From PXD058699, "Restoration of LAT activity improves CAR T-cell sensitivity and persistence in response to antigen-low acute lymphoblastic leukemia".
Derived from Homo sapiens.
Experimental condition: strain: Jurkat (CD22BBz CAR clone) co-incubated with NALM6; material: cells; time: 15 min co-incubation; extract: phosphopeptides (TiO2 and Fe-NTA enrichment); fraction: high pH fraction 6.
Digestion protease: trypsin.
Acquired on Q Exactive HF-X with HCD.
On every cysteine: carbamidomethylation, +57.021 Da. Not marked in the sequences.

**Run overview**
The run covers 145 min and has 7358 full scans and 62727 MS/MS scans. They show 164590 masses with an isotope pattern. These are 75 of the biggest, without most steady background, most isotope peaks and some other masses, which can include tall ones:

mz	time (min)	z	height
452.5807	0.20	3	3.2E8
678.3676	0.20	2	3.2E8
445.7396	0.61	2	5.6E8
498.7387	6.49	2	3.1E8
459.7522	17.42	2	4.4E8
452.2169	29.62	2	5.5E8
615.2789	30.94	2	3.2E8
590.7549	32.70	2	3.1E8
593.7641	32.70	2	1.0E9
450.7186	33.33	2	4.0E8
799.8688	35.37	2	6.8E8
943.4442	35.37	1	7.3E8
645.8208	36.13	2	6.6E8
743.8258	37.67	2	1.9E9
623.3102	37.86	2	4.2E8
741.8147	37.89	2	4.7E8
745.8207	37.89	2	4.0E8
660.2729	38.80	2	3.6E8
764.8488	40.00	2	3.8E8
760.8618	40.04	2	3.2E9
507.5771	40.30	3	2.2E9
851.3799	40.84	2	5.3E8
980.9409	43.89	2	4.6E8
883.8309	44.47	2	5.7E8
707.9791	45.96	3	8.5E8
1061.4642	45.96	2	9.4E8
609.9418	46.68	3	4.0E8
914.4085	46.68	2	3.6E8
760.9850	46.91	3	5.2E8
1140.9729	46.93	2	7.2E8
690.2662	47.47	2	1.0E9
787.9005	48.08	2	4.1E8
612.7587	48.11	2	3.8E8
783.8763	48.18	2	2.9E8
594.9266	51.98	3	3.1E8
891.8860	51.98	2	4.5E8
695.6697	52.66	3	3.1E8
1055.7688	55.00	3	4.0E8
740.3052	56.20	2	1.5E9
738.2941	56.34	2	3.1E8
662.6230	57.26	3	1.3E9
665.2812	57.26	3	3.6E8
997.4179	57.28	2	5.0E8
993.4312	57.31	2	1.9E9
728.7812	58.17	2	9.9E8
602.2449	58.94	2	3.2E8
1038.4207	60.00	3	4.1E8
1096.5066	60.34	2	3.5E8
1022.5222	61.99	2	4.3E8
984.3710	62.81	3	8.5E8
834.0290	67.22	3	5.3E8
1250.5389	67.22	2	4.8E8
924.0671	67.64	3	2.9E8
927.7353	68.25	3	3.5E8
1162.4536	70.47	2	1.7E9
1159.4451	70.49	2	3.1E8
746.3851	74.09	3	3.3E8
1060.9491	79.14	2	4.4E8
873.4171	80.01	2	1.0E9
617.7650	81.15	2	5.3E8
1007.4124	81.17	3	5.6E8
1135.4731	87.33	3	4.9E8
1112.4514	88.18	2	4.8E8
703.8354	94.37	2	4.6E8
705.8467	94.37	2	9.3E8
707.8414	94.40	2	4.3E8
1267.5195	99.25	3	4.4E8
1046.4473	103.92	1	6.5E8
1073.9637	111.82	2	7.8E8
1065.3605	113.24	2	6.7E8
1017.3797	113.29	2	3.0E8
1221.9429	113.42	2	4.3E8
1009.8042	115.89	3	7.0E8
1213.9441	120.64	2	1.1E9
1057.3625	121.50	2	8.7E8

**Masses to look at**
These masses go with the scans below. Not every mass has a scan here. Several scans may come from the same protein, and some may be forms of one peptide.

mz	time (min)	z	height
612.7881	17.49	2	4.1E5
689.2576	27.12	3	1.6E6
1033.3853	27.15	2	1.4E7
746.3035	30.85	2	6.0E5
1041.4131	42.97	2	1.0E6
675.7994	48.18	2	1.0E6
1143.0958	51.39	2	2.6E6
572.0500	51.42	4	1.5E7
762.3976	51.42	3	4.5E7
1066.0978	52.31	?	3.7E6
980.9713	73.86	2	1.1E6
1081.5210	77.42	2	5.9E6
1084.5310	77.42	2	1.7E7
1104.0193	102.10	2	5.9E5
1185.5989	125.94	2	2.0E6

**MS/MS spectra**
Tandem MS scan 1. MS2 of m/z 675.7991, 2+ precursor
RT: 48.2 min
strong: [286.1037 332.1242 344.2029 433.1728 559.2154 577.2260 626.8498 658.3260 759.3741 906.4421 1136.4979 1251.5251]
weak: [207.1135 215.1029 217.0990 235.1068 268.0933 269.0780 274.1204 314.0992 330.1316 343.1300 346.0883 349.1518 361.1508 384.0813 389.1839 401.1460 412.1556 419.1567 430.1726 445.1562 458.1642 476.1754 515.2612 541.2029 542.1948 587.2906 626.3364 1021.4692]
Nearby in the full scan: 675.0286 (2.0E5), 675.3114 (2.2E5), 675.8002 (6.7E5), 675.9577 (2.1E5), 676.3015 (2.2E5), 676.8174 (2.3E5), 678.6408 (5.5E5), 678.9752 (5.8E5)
Likeliest peptide: VDDDFTAQDYR(+6.02) (secure)
Source protein: Cytokine receptor-like factor 3 (CRLF3, Q8IUI8)
Fragment matches:
* 344.2029 = y(2)
* 587.2906 = y(4)
* 658.3260 = y(5)
* 759.3741 = y(6)
* 906.4421 = y(7)
* 1021.4692 = y(8)
* 1136.4979 = y(9)
* 1251.5251 = y(10)
* 215.1029 = b(2)
* 330.1316 = b(3)
* 445.1562 = b(4)
* 346.0883 = int. DDD

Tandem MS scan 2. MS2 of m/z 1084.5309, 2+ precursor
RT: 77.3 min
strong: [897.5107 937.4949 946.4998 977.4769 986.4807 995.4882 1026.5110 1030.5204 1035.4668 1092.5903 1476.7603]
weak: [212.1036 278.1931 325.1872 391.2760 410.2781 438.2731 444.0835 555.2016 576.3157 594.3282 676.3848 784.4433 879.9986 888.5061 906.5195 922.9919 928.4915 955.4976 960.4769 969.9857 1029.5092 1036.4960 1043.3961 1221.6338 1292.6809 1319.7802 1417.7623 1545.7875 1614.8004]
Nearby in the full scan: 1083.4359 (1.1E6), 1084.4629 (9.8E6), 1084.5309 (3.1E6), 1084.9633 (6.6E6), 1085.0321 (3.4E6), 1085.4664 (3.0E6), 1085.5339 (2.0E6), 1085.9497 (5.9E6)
Likeliest peptide: LPNLSS(+79.97)PSAEGPPGPPSGPAPR(+6.02) (favoured); alternatively LPNLS(+79.97)SPSAEGPPGPPSGPAPR(+6.02) (outside chance)
These differ only in where the modification sits.
Source protein: Target of Myb1 membrane trafficking protein (TOM1, O60784)
Fragment matches for the first candidate:
* 278.1931 = y(2)
* 784.4433 = y(8)
* 1092.5903 = y(12)
* 1221.6338 = y(13)
* 1292.6809 = y(14)
* 1476.7603 = y(16)
* 325.1872 = b(3)
* 438.2731 = b(4)
* 1545.7875 = y(17)-H3PO4
* 594.3282 = b(6)-H3PO4
* 410.2781 = a(4)

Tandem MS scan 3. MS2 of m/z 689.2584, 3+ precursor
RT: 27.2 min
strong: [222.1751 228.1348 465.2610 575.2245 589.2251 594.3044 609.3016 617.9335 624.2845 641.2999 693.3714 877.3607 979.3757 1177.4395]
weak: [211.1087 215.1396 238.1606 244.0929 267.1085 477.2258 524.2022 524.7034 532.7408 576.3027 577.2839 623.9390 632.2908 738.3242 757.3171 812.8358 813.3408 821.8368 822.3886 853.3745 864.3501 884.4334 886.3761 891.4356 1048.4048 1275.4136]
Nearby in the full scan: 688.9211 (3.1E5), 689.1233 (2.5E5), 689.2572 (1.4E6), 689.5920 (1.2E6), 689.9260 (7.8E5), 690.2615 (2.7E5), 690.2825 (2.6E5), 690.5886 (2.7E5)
Likeliest peptide: VQEHEDS(+79.97)GDS(+79.97)EVENEAK(+4.03) (probable)
Source protein: U3 small nucleolar RNA-associated protein 18 homolog (UTP18, Q9Y5J1)
Fragment matches:
* 222.1751 = y(2)
* 465.2610 = y(4)
* 594.3044 = y(5)
* 693.3714 = y(6)
* 228.1348 = b(2)
* 891.4356 = y(8)-H3PO4
* 211.1087 = b(2)-NH3
* 864.3501 = b(8)-H3PO4
* 979.3757 = b(9)-H3PO4
* 1275.4136 = b(11)-H3PO4
* 244.0929 = int. EN
* 267.1085 = int. EH

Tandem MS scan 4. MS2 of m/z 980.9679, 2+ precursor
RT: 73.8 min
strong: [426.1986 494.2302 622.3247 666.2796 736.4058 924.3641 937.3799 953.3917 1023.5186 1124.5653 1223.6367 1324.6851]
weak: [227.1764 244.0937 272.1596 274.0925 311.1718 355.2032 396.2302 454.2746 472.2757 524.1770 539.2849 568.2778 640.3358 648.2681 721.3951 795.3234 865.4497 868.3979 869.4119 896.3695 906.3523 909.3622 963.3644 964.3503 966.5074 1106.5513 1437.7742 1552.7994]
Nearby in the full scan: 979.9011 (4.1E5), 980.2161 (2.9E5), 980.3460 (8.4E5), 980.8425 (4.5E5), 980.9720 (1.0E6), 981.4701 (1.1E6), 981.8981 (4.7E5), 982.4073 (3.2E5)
Likeliest peptide: S(+79.97)IQDLTVTGTEPGQVSSR(+6.02) (secure)
Source protein: Mitogen-activated protein kinase kinase kinase 7 (MAP3K7, O43318)
Fragment matches:
* 355.2032 = y(3)
* 454.2746 = y(4)
* 736.4058 = y(7)
* 865.4497 = y(8)
* 966.5074 = y(9)
* 1023.5186 = y(10)
* 1124.5653 = y(11)
* 1223.6367 = y(12)
* 1324.6851 = y(13)
* 1437.7742 = y(14)
* 1552.7994 = y(15)
* 524.1770 = b(4)
* 622.3247 = y(6)-NH3
* 1106.5513 = y(11)-H2O
* 311.1718 = b(3)-H3PO4
* 426.1986 = b(4)-H3PO4
* 539.2849 = b(5)-H3PO4
* 640.3358 = b(6)-H3PO4
* 244.0937 = int. QD

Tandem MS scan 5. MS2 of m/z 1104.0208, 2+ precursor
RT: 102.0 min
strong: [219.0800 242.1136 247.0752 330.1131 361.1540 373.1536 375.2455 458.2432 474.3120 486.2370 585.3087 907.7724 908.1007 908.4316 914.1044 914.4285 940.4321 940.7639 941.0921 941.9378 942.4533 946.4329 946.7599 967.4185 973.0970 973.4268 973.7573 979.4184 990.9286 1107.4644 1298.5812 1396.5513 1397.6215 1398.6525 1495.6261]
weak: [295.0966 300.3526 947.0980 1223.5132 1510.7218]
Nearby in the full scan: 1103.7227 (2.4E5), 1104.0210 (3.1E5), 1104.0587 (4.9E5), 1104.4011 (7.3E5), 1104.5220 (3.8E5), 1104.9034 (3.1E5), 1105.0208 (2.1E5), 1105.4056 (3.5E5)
Likeliest peptide: ILPGSMIVSSDDTVDS(+79.97)TIDR(+6.02) (uncertain); alternatively ILPGSMIVSSDDTVDST(+79.97)IDR(+6.02) (outside chance); alternatively ILPGSMIVSSDDT(+79.97)VDSTIDR(+6.02) (outside chance)
These differ only in where the modification sits.
Source protein: Lariat debranching enzyme (DBR1, Q9UK59)
Fragment matches for the first candidate:
* 1107.4644 = y(9)
* 1396.5513 = y(12)
* 1495.6261 = y(13)
* 990.9286 = y(18)²⁺
* 1298.5812 = y(12)-H3PO4
* 1397.6215 = y(13)-H3PO4
* 1510.7218 = y(14)-H3PO4
* 941.9378 = y(18)-H3PO4²⁺
* 242.1136 = int. PGS
* 373.1536 = int. PGSM
* 486.2370 = int. PGSMI
* 585.3087 = int. PGSMIV

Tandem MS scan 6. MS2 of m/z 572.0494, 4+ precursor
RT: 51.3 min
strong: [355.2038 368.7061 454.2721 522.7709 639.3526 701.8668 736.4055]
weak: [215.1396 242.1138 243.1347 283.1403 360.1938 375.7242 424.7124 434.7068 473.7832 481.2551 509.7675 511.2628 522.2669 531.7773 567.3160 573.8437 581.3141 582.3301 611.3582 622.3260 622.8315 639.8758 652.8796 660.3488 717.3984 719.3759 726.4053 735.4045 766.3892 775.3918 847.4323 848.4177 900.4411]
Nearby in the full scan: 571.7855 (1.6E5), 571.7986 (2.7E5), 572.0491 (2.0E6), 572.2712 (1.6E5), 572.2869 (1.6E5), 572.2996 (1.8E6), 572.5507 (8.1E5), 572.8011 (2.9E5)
Relative to scan 4, the neutral mass is about 324.25 Da heavier. Recurring here: that scan's y(3), y(4) and y(7). Shifted by that mass: that scan's b(4) to 848.4177 (b(6) here).
Likeliest peptide: R(+6.02)R(+6.02)S(+79.97)IQDLTVTGTEPGQVSSR(+6.02) (secure)
Source protein: Mitogen-activated protein kinase kinase kinase 7 (MAP3K7, O43318)
Fragment matches:
* 355.2038 = y(3)
* 454.2721 = y(4)
* 582.3301 = y(5)
* 639.3526 = y(6)
* 736.4055 = y(7)
* 368.7061 = y(7)²⁺
* 848.4177 = b(6)
* 424.7124 = b(6)²⁺
* 481.2551 = b(7)²⁺
* 531.7773 = b(8)²⁺
* 581.3141 = b(9)²⁺
* 660.3488 = b(11)²⁺
* 775.3918 = b(13)²⁺
* 622.3260 = y(6)-NH3
* 360.1938 = y(7)-NH3²⁺
* 847.4323 = y(8)-H2O
* 375.7242 = b(6)-H3PO4²⁺
* 522.7709 = b(8)-H2O²⁺
* 622.8315 = b(10)-H2O²⁺
* 611.3582 = b(11)-H3PO4²⁺
* 701.8668 = b(12)-H2O²⁺
* 726.4053 = b(13)-H3PO4²⁺
* 766.3892 = b(13)-H2O²⁺
* 215.1396 = int. LT
* 283.1403 = int. PGQ

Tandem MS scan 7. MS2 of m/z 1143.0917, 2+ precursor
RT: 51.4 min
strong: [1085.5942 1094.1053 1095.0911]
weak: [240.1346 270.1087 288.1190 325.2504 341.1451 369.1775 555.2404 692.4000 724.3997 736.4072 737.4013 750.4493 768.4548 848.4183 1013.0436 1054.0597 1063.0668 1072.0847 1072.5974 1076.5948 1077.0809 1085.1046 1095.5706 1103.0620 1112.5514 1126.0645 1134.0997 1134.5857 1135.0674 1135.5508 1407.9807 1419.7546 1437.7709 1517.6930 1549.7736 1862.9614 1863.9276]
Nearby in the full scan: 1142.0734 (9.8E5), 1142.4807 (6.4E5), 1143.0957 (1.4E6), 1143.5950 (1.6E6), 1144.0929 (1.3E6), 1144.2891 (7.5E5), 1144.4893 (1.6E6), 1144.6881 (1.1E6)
Against scan 4, the neutral mass is about 324.25 Da heavier. The peaks in common include that scan's y(7) and y(14). Moved by the same mass: that scan's b(4) to 848.4183 (b(6) here).
Likeliest peptide: R(+6.02)R(+6.02)S(+79.97)IQDLTVTGTEPGQVSSR(+6.02) (uncertain)
Source protein: Mitogen-activated protein kinase kinase kinase 7 (MAP3K7, O43318), if the peptide is right
Fragment matches:
* 736.4072 = y(7)
* 1437.7709 = y(14)
* 325.2504 = b(2)
* 848.4183 = b(6)
* 1549.7736 = b(13)
* 1419.7546 = y(14)-H2O
* 1862.9614 = y(18)-H3PO4
* 1013.0436 = y(19)-H3PO4²⁺
* 750.4493 = b(6)-H3PO4
* 1094.1053 = precursor-H3PO4²⁺
* 1134.0997 = precursor-H2O²⁺
* 1134.5857 = precursor-NH3²⁺
* 270.1087 = int. GTE-H2O
* 288.1190 = int. GTE

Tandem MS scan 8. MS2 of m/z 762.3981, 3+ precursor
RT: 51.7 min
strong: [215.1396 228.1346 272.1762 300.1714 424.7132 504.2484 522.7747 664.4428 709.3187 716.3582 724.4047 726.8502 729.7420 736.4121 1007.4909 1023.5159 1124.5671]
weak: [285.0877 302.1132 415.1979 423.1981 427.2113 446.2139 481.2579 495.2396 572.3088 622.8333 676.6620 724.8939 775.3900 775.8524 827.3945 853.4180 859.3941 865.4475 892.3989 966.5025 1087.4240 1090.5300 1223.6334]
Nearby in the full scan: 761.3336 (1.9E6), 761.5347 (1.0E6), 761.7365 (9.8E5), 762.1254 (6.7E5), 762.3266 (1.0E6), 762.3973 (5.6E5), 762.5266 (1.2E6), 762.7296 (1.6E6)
The same neutral mass as scan 6, at another charge and at about the same time. The peaks in common include that scan's b(6)²⁺, b(7)²⁺, b(13)²⁺ and y(7).
Likeliest peptide: R(+6.02)R(+6.02)S(+79.97)IQDLTVTGTEPGQVSSR(+6.02) (probable)
Source protein: Mitogen-activated protein kinase kinase kinase 7 (MAP3K7, O43318)
Fragment matches:
* 736.4121 = y(7)
* 865.4475 = y(8)
* 966.5025 = y(9)
* 1023.5159 = y(10)
* 1124.5671 = y(11)
* 1223.6334 = y(12)
* 424.7132 = b(6)²⁺
* 481.2579 = b(7)²⁺
* 775.3900 = b(13)²⁺
* 716.3582 = b(5)-NH3
* 522.7747 = b(8)-H2O²⁺
* 572.3088 = b(9)-H2O²⁺
* 622.8333 = b(10)-H2O²⁺
* 729.7420 = precursor-H3PO4³⁺
* 215.1396 = int. LT
* 228.1346 = int. QV

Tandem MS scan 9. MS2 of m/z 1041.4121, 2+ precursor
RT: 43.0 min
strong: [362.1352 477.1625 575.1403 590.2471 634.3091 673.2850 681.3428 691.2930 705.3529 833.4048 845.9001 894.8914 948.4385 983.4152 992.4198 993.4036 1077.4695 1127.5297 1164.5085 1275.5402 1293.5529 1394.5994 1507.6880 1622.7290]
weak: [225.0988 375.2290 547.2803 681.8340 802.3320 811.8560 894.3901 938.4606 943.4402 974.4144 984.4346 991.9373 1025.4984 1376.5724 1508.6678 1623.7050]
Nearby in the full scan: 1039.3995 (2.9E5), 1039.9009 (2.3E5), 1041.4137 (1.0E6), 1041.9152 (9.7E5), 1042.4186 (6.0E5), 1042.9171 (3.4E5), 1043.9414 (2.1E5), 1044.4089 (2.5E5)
Likeliest peptide: S(+79.97)YEDLTESEDGAASGDSHK(+4.03) (secure)
Source protein: Vacuolar fusion protein MON1 homolog A (MON1A, Q86VX9)
Fragment matches:
* 375.2290 = y(3)
* 547.2803 = y(5)
* 634.3091 = y(6)
* 705.3529 = y(7)
* 833.4048 = y(9)
* 948.4385 = y(10)
* 1077.4695 = y(11)
* 1164.5085 = y(12)
* 1293.5529 = y(13)
* 1394.5994 = y(14)
* 1507.6880 = y(15)
* 1622.7290 = y(16)
* 811.8560 = y(16)²⁺
* 575.1403 = b(4)
* 1275.5402 = y(13)-H2O
* 1376.5724 = y(14)-H2O
* 362.1352 = b(3)-H3PO4
* 477.1625 = b(4)-H3PO4
* 590.2471 = b(5)-H3PO4
* 691.2930 = b(6)-H3PO4
* 992.4198 = precursor-H3PO4²⁺
* 225.0988 = int. SH

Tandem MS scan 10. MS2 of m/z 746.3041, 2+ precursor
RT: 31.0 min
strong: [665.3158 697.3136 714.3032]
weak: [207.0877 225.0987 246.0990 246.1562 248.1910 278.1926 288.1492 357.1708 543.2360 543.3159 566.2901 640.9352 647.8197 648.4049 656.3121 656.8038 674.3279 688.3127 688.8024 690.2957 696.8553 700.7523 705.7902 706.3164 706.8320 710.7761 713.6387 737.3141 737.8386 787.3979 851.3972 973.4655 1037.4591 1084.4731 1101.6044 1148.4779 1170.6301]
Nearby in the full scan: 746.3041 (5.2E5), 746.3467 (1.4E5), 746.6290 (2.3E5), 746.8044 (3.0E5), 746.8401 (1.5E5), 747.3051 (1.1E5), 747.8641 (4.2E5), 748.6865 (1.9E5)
Likeliest peptide: RMS(+79.97)ADM(+15.99)SEIEAR (probable)
Source protein: Mitogen-activated protein kinase kinase kinase 7 (MAP3K7, O43318)
Fragment matches:
* 246.1562 = y(2)
* 851.3972 = y(7)
* 1037.4591 = y(9)
* 288.1492 = b(2)
* 787.3979 = y(7)-CH4SO
* 357.1708 = b(3)-H3PO4
* 543.2360 = b(5)-H3PO4
* 1148.4779 = b(10)-H3PO4
* 697.3136 = precursor-H3PO4²⁺
* 714.3032 = precursor-CH4SO²⁺

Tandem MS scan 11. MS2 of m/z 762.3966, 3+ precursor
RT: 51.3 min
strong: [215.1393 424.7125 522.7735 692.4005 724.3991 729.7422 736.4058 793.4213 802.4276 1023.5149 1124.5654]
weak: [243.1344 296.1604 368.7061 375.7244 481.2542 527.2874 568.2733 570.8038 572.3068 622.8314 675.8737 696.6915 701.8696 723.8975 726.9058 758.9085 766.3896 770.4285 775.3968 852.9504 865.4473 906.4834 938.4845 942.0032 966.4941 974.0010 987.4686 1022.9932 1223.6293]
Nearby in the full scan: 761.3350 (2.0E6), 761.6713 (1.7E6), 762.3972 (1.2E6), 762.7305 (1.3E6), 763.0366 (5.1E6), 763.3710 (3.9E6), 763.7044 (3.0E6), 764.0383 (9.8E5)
The same neutral mass as scan 6, at another charge and at about the same time. Recurring here: scan 6's b(6)²⁺, b(7)²⁺, b(13)²⁺, y(7) and y(7)²⁺.
Likeliest peptide: R(+6.02)R(+6.02)S(+79.97)IQDLTVTGTEPGQVSSR(+6.02) (probable)
Source protein: Mitogen-activated protein kinase kinase kinase 7 (MAP3K7, O43318)
Fragment matches:
* 736.4058 = y(7)
* 368.7061 = y(7)²⁺
* 865.4473 = y(8)
* 966.4941 = y(9)
* 1023.5149 = y(10)
* 1124.5654 = y(11)
* 1223.6293 = y(12)
* 424.7125 = b(6)²⁺
* 481.2542 = b(7)²⁺
* 775.3968 = b(13)²⁺
* 375.7244 = b(6)-H3PO4²⁺
* 522.7735 = b(8)-H2O²⁺
* 572.3068 = b(9)-H2O²⁺
* 622.8314 = b(10)-H2O²⁺
* 701.8696 = b(12)-H2O²⁺
* 766.3896 = b(13)-H2O²⁺
* 729.7422 = precursor-H3PO4³⁺
* 215.1393 = int. LT

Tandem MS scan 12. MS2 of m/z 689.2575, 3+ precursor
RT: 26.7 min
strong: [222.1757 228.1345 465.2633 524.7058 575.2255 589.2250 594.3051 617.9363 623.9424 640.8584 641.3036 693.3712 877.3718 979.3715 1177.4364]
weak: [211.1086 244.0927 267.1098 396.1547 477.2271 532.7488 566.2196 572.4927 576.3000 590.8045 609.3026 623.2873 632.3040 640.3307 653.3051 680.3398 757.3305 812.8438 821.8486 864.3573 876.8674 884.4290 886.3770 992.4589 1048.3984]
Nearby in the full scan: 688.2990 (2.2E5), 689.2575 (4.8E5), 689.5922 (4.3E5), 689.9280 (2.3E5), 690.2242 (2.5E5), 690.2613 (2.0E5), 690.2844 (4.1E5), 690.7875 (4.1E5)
The same precursor as scan 3 and at about the same time. Shared peaks include scan 3's b(2), y(2), y(4), y(5) and y(6).
Likeliest peptide: VQEHEDS(+79.97)GDS(+79.97)EVENEAK(+4.03) (secure)
Source protein: U3 small nucleolar RNA-associated protein 18 homolog (UTP18, Q9Y5J1)
Fragment matches:
* 222.1757 = y(2)
* 465.2633 = y(4)
* 594.3051 = y(5)
* 693.3712 = y(6)
* 228.1345 = b(2)
* 623.2873 = b(5)
* 576.3000 = y(5)-H2O
* 211.1086 = b(2)-NH3
* 864.3573 = b(8)-H3PO4
* 979.3715 = b(9)-H3PO4
* 396.1547 = int. EHE

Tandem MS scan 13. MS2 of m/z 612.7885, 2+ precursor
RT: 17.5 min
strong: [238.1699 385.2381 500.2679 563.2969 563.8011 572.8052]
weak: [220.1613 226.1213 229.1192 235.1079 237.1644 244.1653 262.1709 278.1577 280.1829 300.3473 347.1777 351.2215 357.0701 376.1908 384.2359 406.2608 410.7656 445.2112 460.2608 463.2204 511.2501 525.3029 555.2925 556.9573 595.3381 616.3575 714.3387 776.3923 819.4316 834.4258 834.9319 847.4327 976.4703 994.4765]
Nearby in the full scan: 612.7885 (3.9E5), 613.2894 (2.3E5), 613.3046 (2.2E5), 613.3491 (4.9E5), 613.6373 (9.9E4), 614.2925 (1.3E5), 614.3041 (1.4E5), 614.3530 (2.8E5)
Likeliest peptide: R(+6.02)DS(+79.97)IGVCAEK(+4.03) (secure)
Source protein: Cytokine receptor-like factor 3 (CRLF3, Q8IUI8)
Fragment matches:
* 280.1829 = y(2)
* 351.2215 = y(3)
* 511.2501 = y(4)
* 278.1577 = b(2)
* 714.3387 = b(6)
* 262.1709 = y(2)-H2O
* 347.1777 = b(3)-H3PO4
* 460.2608 = b(4)-H3PO4
* 616.3575 = b(6)-H3PO4
* 776.3923 = b(7)-H3PO4
* 847.4327 = b(8)-H3PO4
* 976.4703 = b(9)-H3PO4
* 563.8011 = precursor-H3PO4²⁺

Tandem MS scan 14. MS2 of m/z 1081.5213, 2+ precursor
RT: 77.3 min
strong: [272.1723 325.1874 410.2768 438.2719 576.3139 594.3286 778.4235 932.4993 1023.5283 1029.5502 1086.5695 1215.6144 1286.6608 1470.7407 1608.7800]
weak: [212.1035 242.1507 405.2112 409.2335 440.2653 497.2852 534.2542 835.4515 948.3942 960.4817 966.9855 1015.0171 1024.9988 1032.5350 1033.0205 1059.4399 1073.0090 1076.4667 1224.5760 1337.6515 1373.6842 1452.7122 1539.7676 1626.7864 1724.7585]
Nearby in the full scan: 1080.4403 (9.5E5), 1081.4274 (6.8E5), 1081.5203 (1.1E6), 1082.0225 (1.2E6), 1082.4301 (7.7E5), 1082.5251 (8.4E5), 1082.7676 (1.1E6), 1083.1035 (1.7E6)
Likeliest peptide: LPNLSS(+79.97)PSAEGPPGPPSGPAPR (probable); alternatively LPNLS(+79.97)SPSAEGPPGPPSGPAPR (outside chance)
These differ only in where the modification sits.
Source protein: Target of Myb1 membrane trafficking protein (TOM1, O60784)
Fragment matches for the first candidate:
* 272.1723 = y(2)
* 440.2653 = y(4)
* 497.2852 = y(5)
* 778.4235 = y(8)
* 835.4515 = y(9)
* 932.4993 = y(10)
* 1029.5502 = y(11)
* 1086.5695 = y(12)
* 1215.6144 = y(13)
* 1286.6608 = y(14)
* 1373.6842 = y(15)
* 1470.7407 = y(16)
* 1724.7585 = y(18)
* 325.1874 = b(3)
* 438.2719 = b(4)
* 1076.4667 = b(10)
* 1452.7122 = y(16)-H2O
* 1539.7676 = y(17)-H3PO4
* 1626.7864 = y(18)-H3PO4
* 594.3286 = b(6)-H3PO4
* 1059.4399 = b(10)-NH3
* 410.2768 = a(4)
* 1032.5350 = precursor-H3PO4²⁺
* 1073.0090 = precursor-NH3²⁺
* 212.1035 = int. PN

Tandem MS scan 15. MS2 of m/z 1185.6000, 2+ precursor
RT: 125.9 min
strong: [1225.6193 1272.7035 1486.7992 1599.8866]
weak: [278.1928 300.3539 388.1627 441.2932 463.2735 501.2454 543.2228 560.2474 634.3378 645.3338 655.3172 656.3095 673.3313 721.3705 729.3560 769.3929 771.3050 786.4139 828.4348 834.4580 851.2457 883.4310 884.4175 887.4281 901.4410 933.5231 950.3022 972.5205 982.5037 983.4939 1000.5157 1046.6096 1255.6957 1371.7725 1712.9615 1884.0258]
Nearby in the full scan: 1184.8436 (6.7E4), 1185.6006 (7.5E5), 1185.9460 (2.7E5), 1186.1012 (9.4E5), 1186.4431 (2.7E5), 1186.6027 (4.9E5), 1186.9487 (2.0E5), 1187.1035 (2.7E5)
Likeliest peptide: T(+79.97)ASFGNILDVPEIVISGNGQPR(+6.02) (uncertain); alternatively TAS(+79.97)FGNILDVPEIVISGNGQPR(+6.02) (uncertain)
These differ only in where the modification sits.
Source protein: Mitogen-activated protein kinase kinase kinase 7 (MAP3K7, O43318)
Fragment matches for the first candidate:
* 278.1928 = y(2)
* 463.2735 = y(4)
* 634.3378 = y(6)
* 721.3705 = y(7)
* 834.4580 = y(8)
* 933.5231 = y(9)
* 1046.6096 = y(10)
* 1272.7035 = y(12)
* 1371.7725 = y(13)
* 1486.7992 = y(14)
* 1599.8866 = y(15)
* 1712.9615 = y(16)
* 1884.0258 = y(18)
* 771.3050 = b(7)
* 560.2474 = b(6)-H3PO4
* 673.3313 = b(7)-H3PO4
* 786.4139 = b(8)-H3PO4
* 901.4410 = b(9)-H3PO4
* 1000.5157 = b(10)-H3PO4

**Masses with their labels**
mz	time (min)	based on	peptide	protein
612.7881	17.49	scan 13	R(+6.02)DS(+79.97)IGVCAEK(+4.03)	CRLF3
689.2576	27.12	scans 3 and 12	VQEHEDS(+79.97)GDS(+79.97)EVENEAK(+4.03)	UTP18
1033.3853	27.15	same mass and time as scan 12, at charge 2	VQEHEDS(+79.97)GDS(+79.97)EVENEAK(+4.03)	UTP18
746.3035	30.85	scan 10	RMS(+79.97)ADM(+15.99)SEIEAR	MAP3K7
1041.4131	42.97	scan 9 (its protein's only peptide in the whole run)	S(+79.97)YEDLTESEDGAASGDSHK(+4.03)	MON1A (rests on one peptide)
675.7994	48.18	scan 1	VDDDFTAQDYR(+6.02)	CRLF3
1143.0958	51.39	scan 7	R(+6.02)R(+6.02)S(+79.97)IQDLTVTGTEPGQVSSR(+6.02) (uncertain)	MAP3K7, if the peptide is right
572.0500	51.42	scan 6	R(+6.02)R(+6.02)S(+79.97)IQDLTVTGTEPGQVSSR(+6.02)	MAP3K7
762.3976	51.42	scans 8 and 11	R(+6.02)R(+6.02)S(+79.97)IQDLTVTGTEPGQVSSR(+6.02)	MAP3K7
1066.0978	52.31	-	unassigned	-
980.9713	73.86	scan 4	S(+79.97)IQDLTVTGTEPGQVSSR(+6.02)	MAP3K7
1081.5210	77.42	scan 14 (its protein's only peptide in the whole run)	LPNLSS(+79.97)PSAEGPPGPPSGPAPR (site uncertain)	TOM1 (rests on one peptide)
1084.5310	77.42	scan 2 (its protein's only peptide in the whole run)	LPNLSS(+79.97)PSAEGPPGPPSGPAPR(+6.02) (site uncertain)	TOM1 (rests on one peptide)
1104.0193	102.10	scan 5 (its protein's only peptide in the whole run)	ILPGSMIVSSDDTVDS(+79.97)TIDR(+6.02) (site uncertain)	DBR1 (rests on one peptide)
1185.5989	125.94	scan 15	T(+79.97)ASFGNILDVPEIVISGNGQPR(+6.02) (site uncertain)	MAP3K7

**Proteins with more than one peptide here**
- Scans 1 and 13: 2 peptides of Cytokine receptor-like factor 3 (CRLF3, Q8IUI8). These scans cover residues 202-212 and 330-339 of its 442 residues.
- Scans 4, 6, 8, 10, 11 and 15: 4 peptides of Mitogen-activated protein kinase kinase kinase 7 (MAP3K7, O43318). These scans cover residues 387-398 and 415-456 of its 606 residues. Scan 7 may belong here too.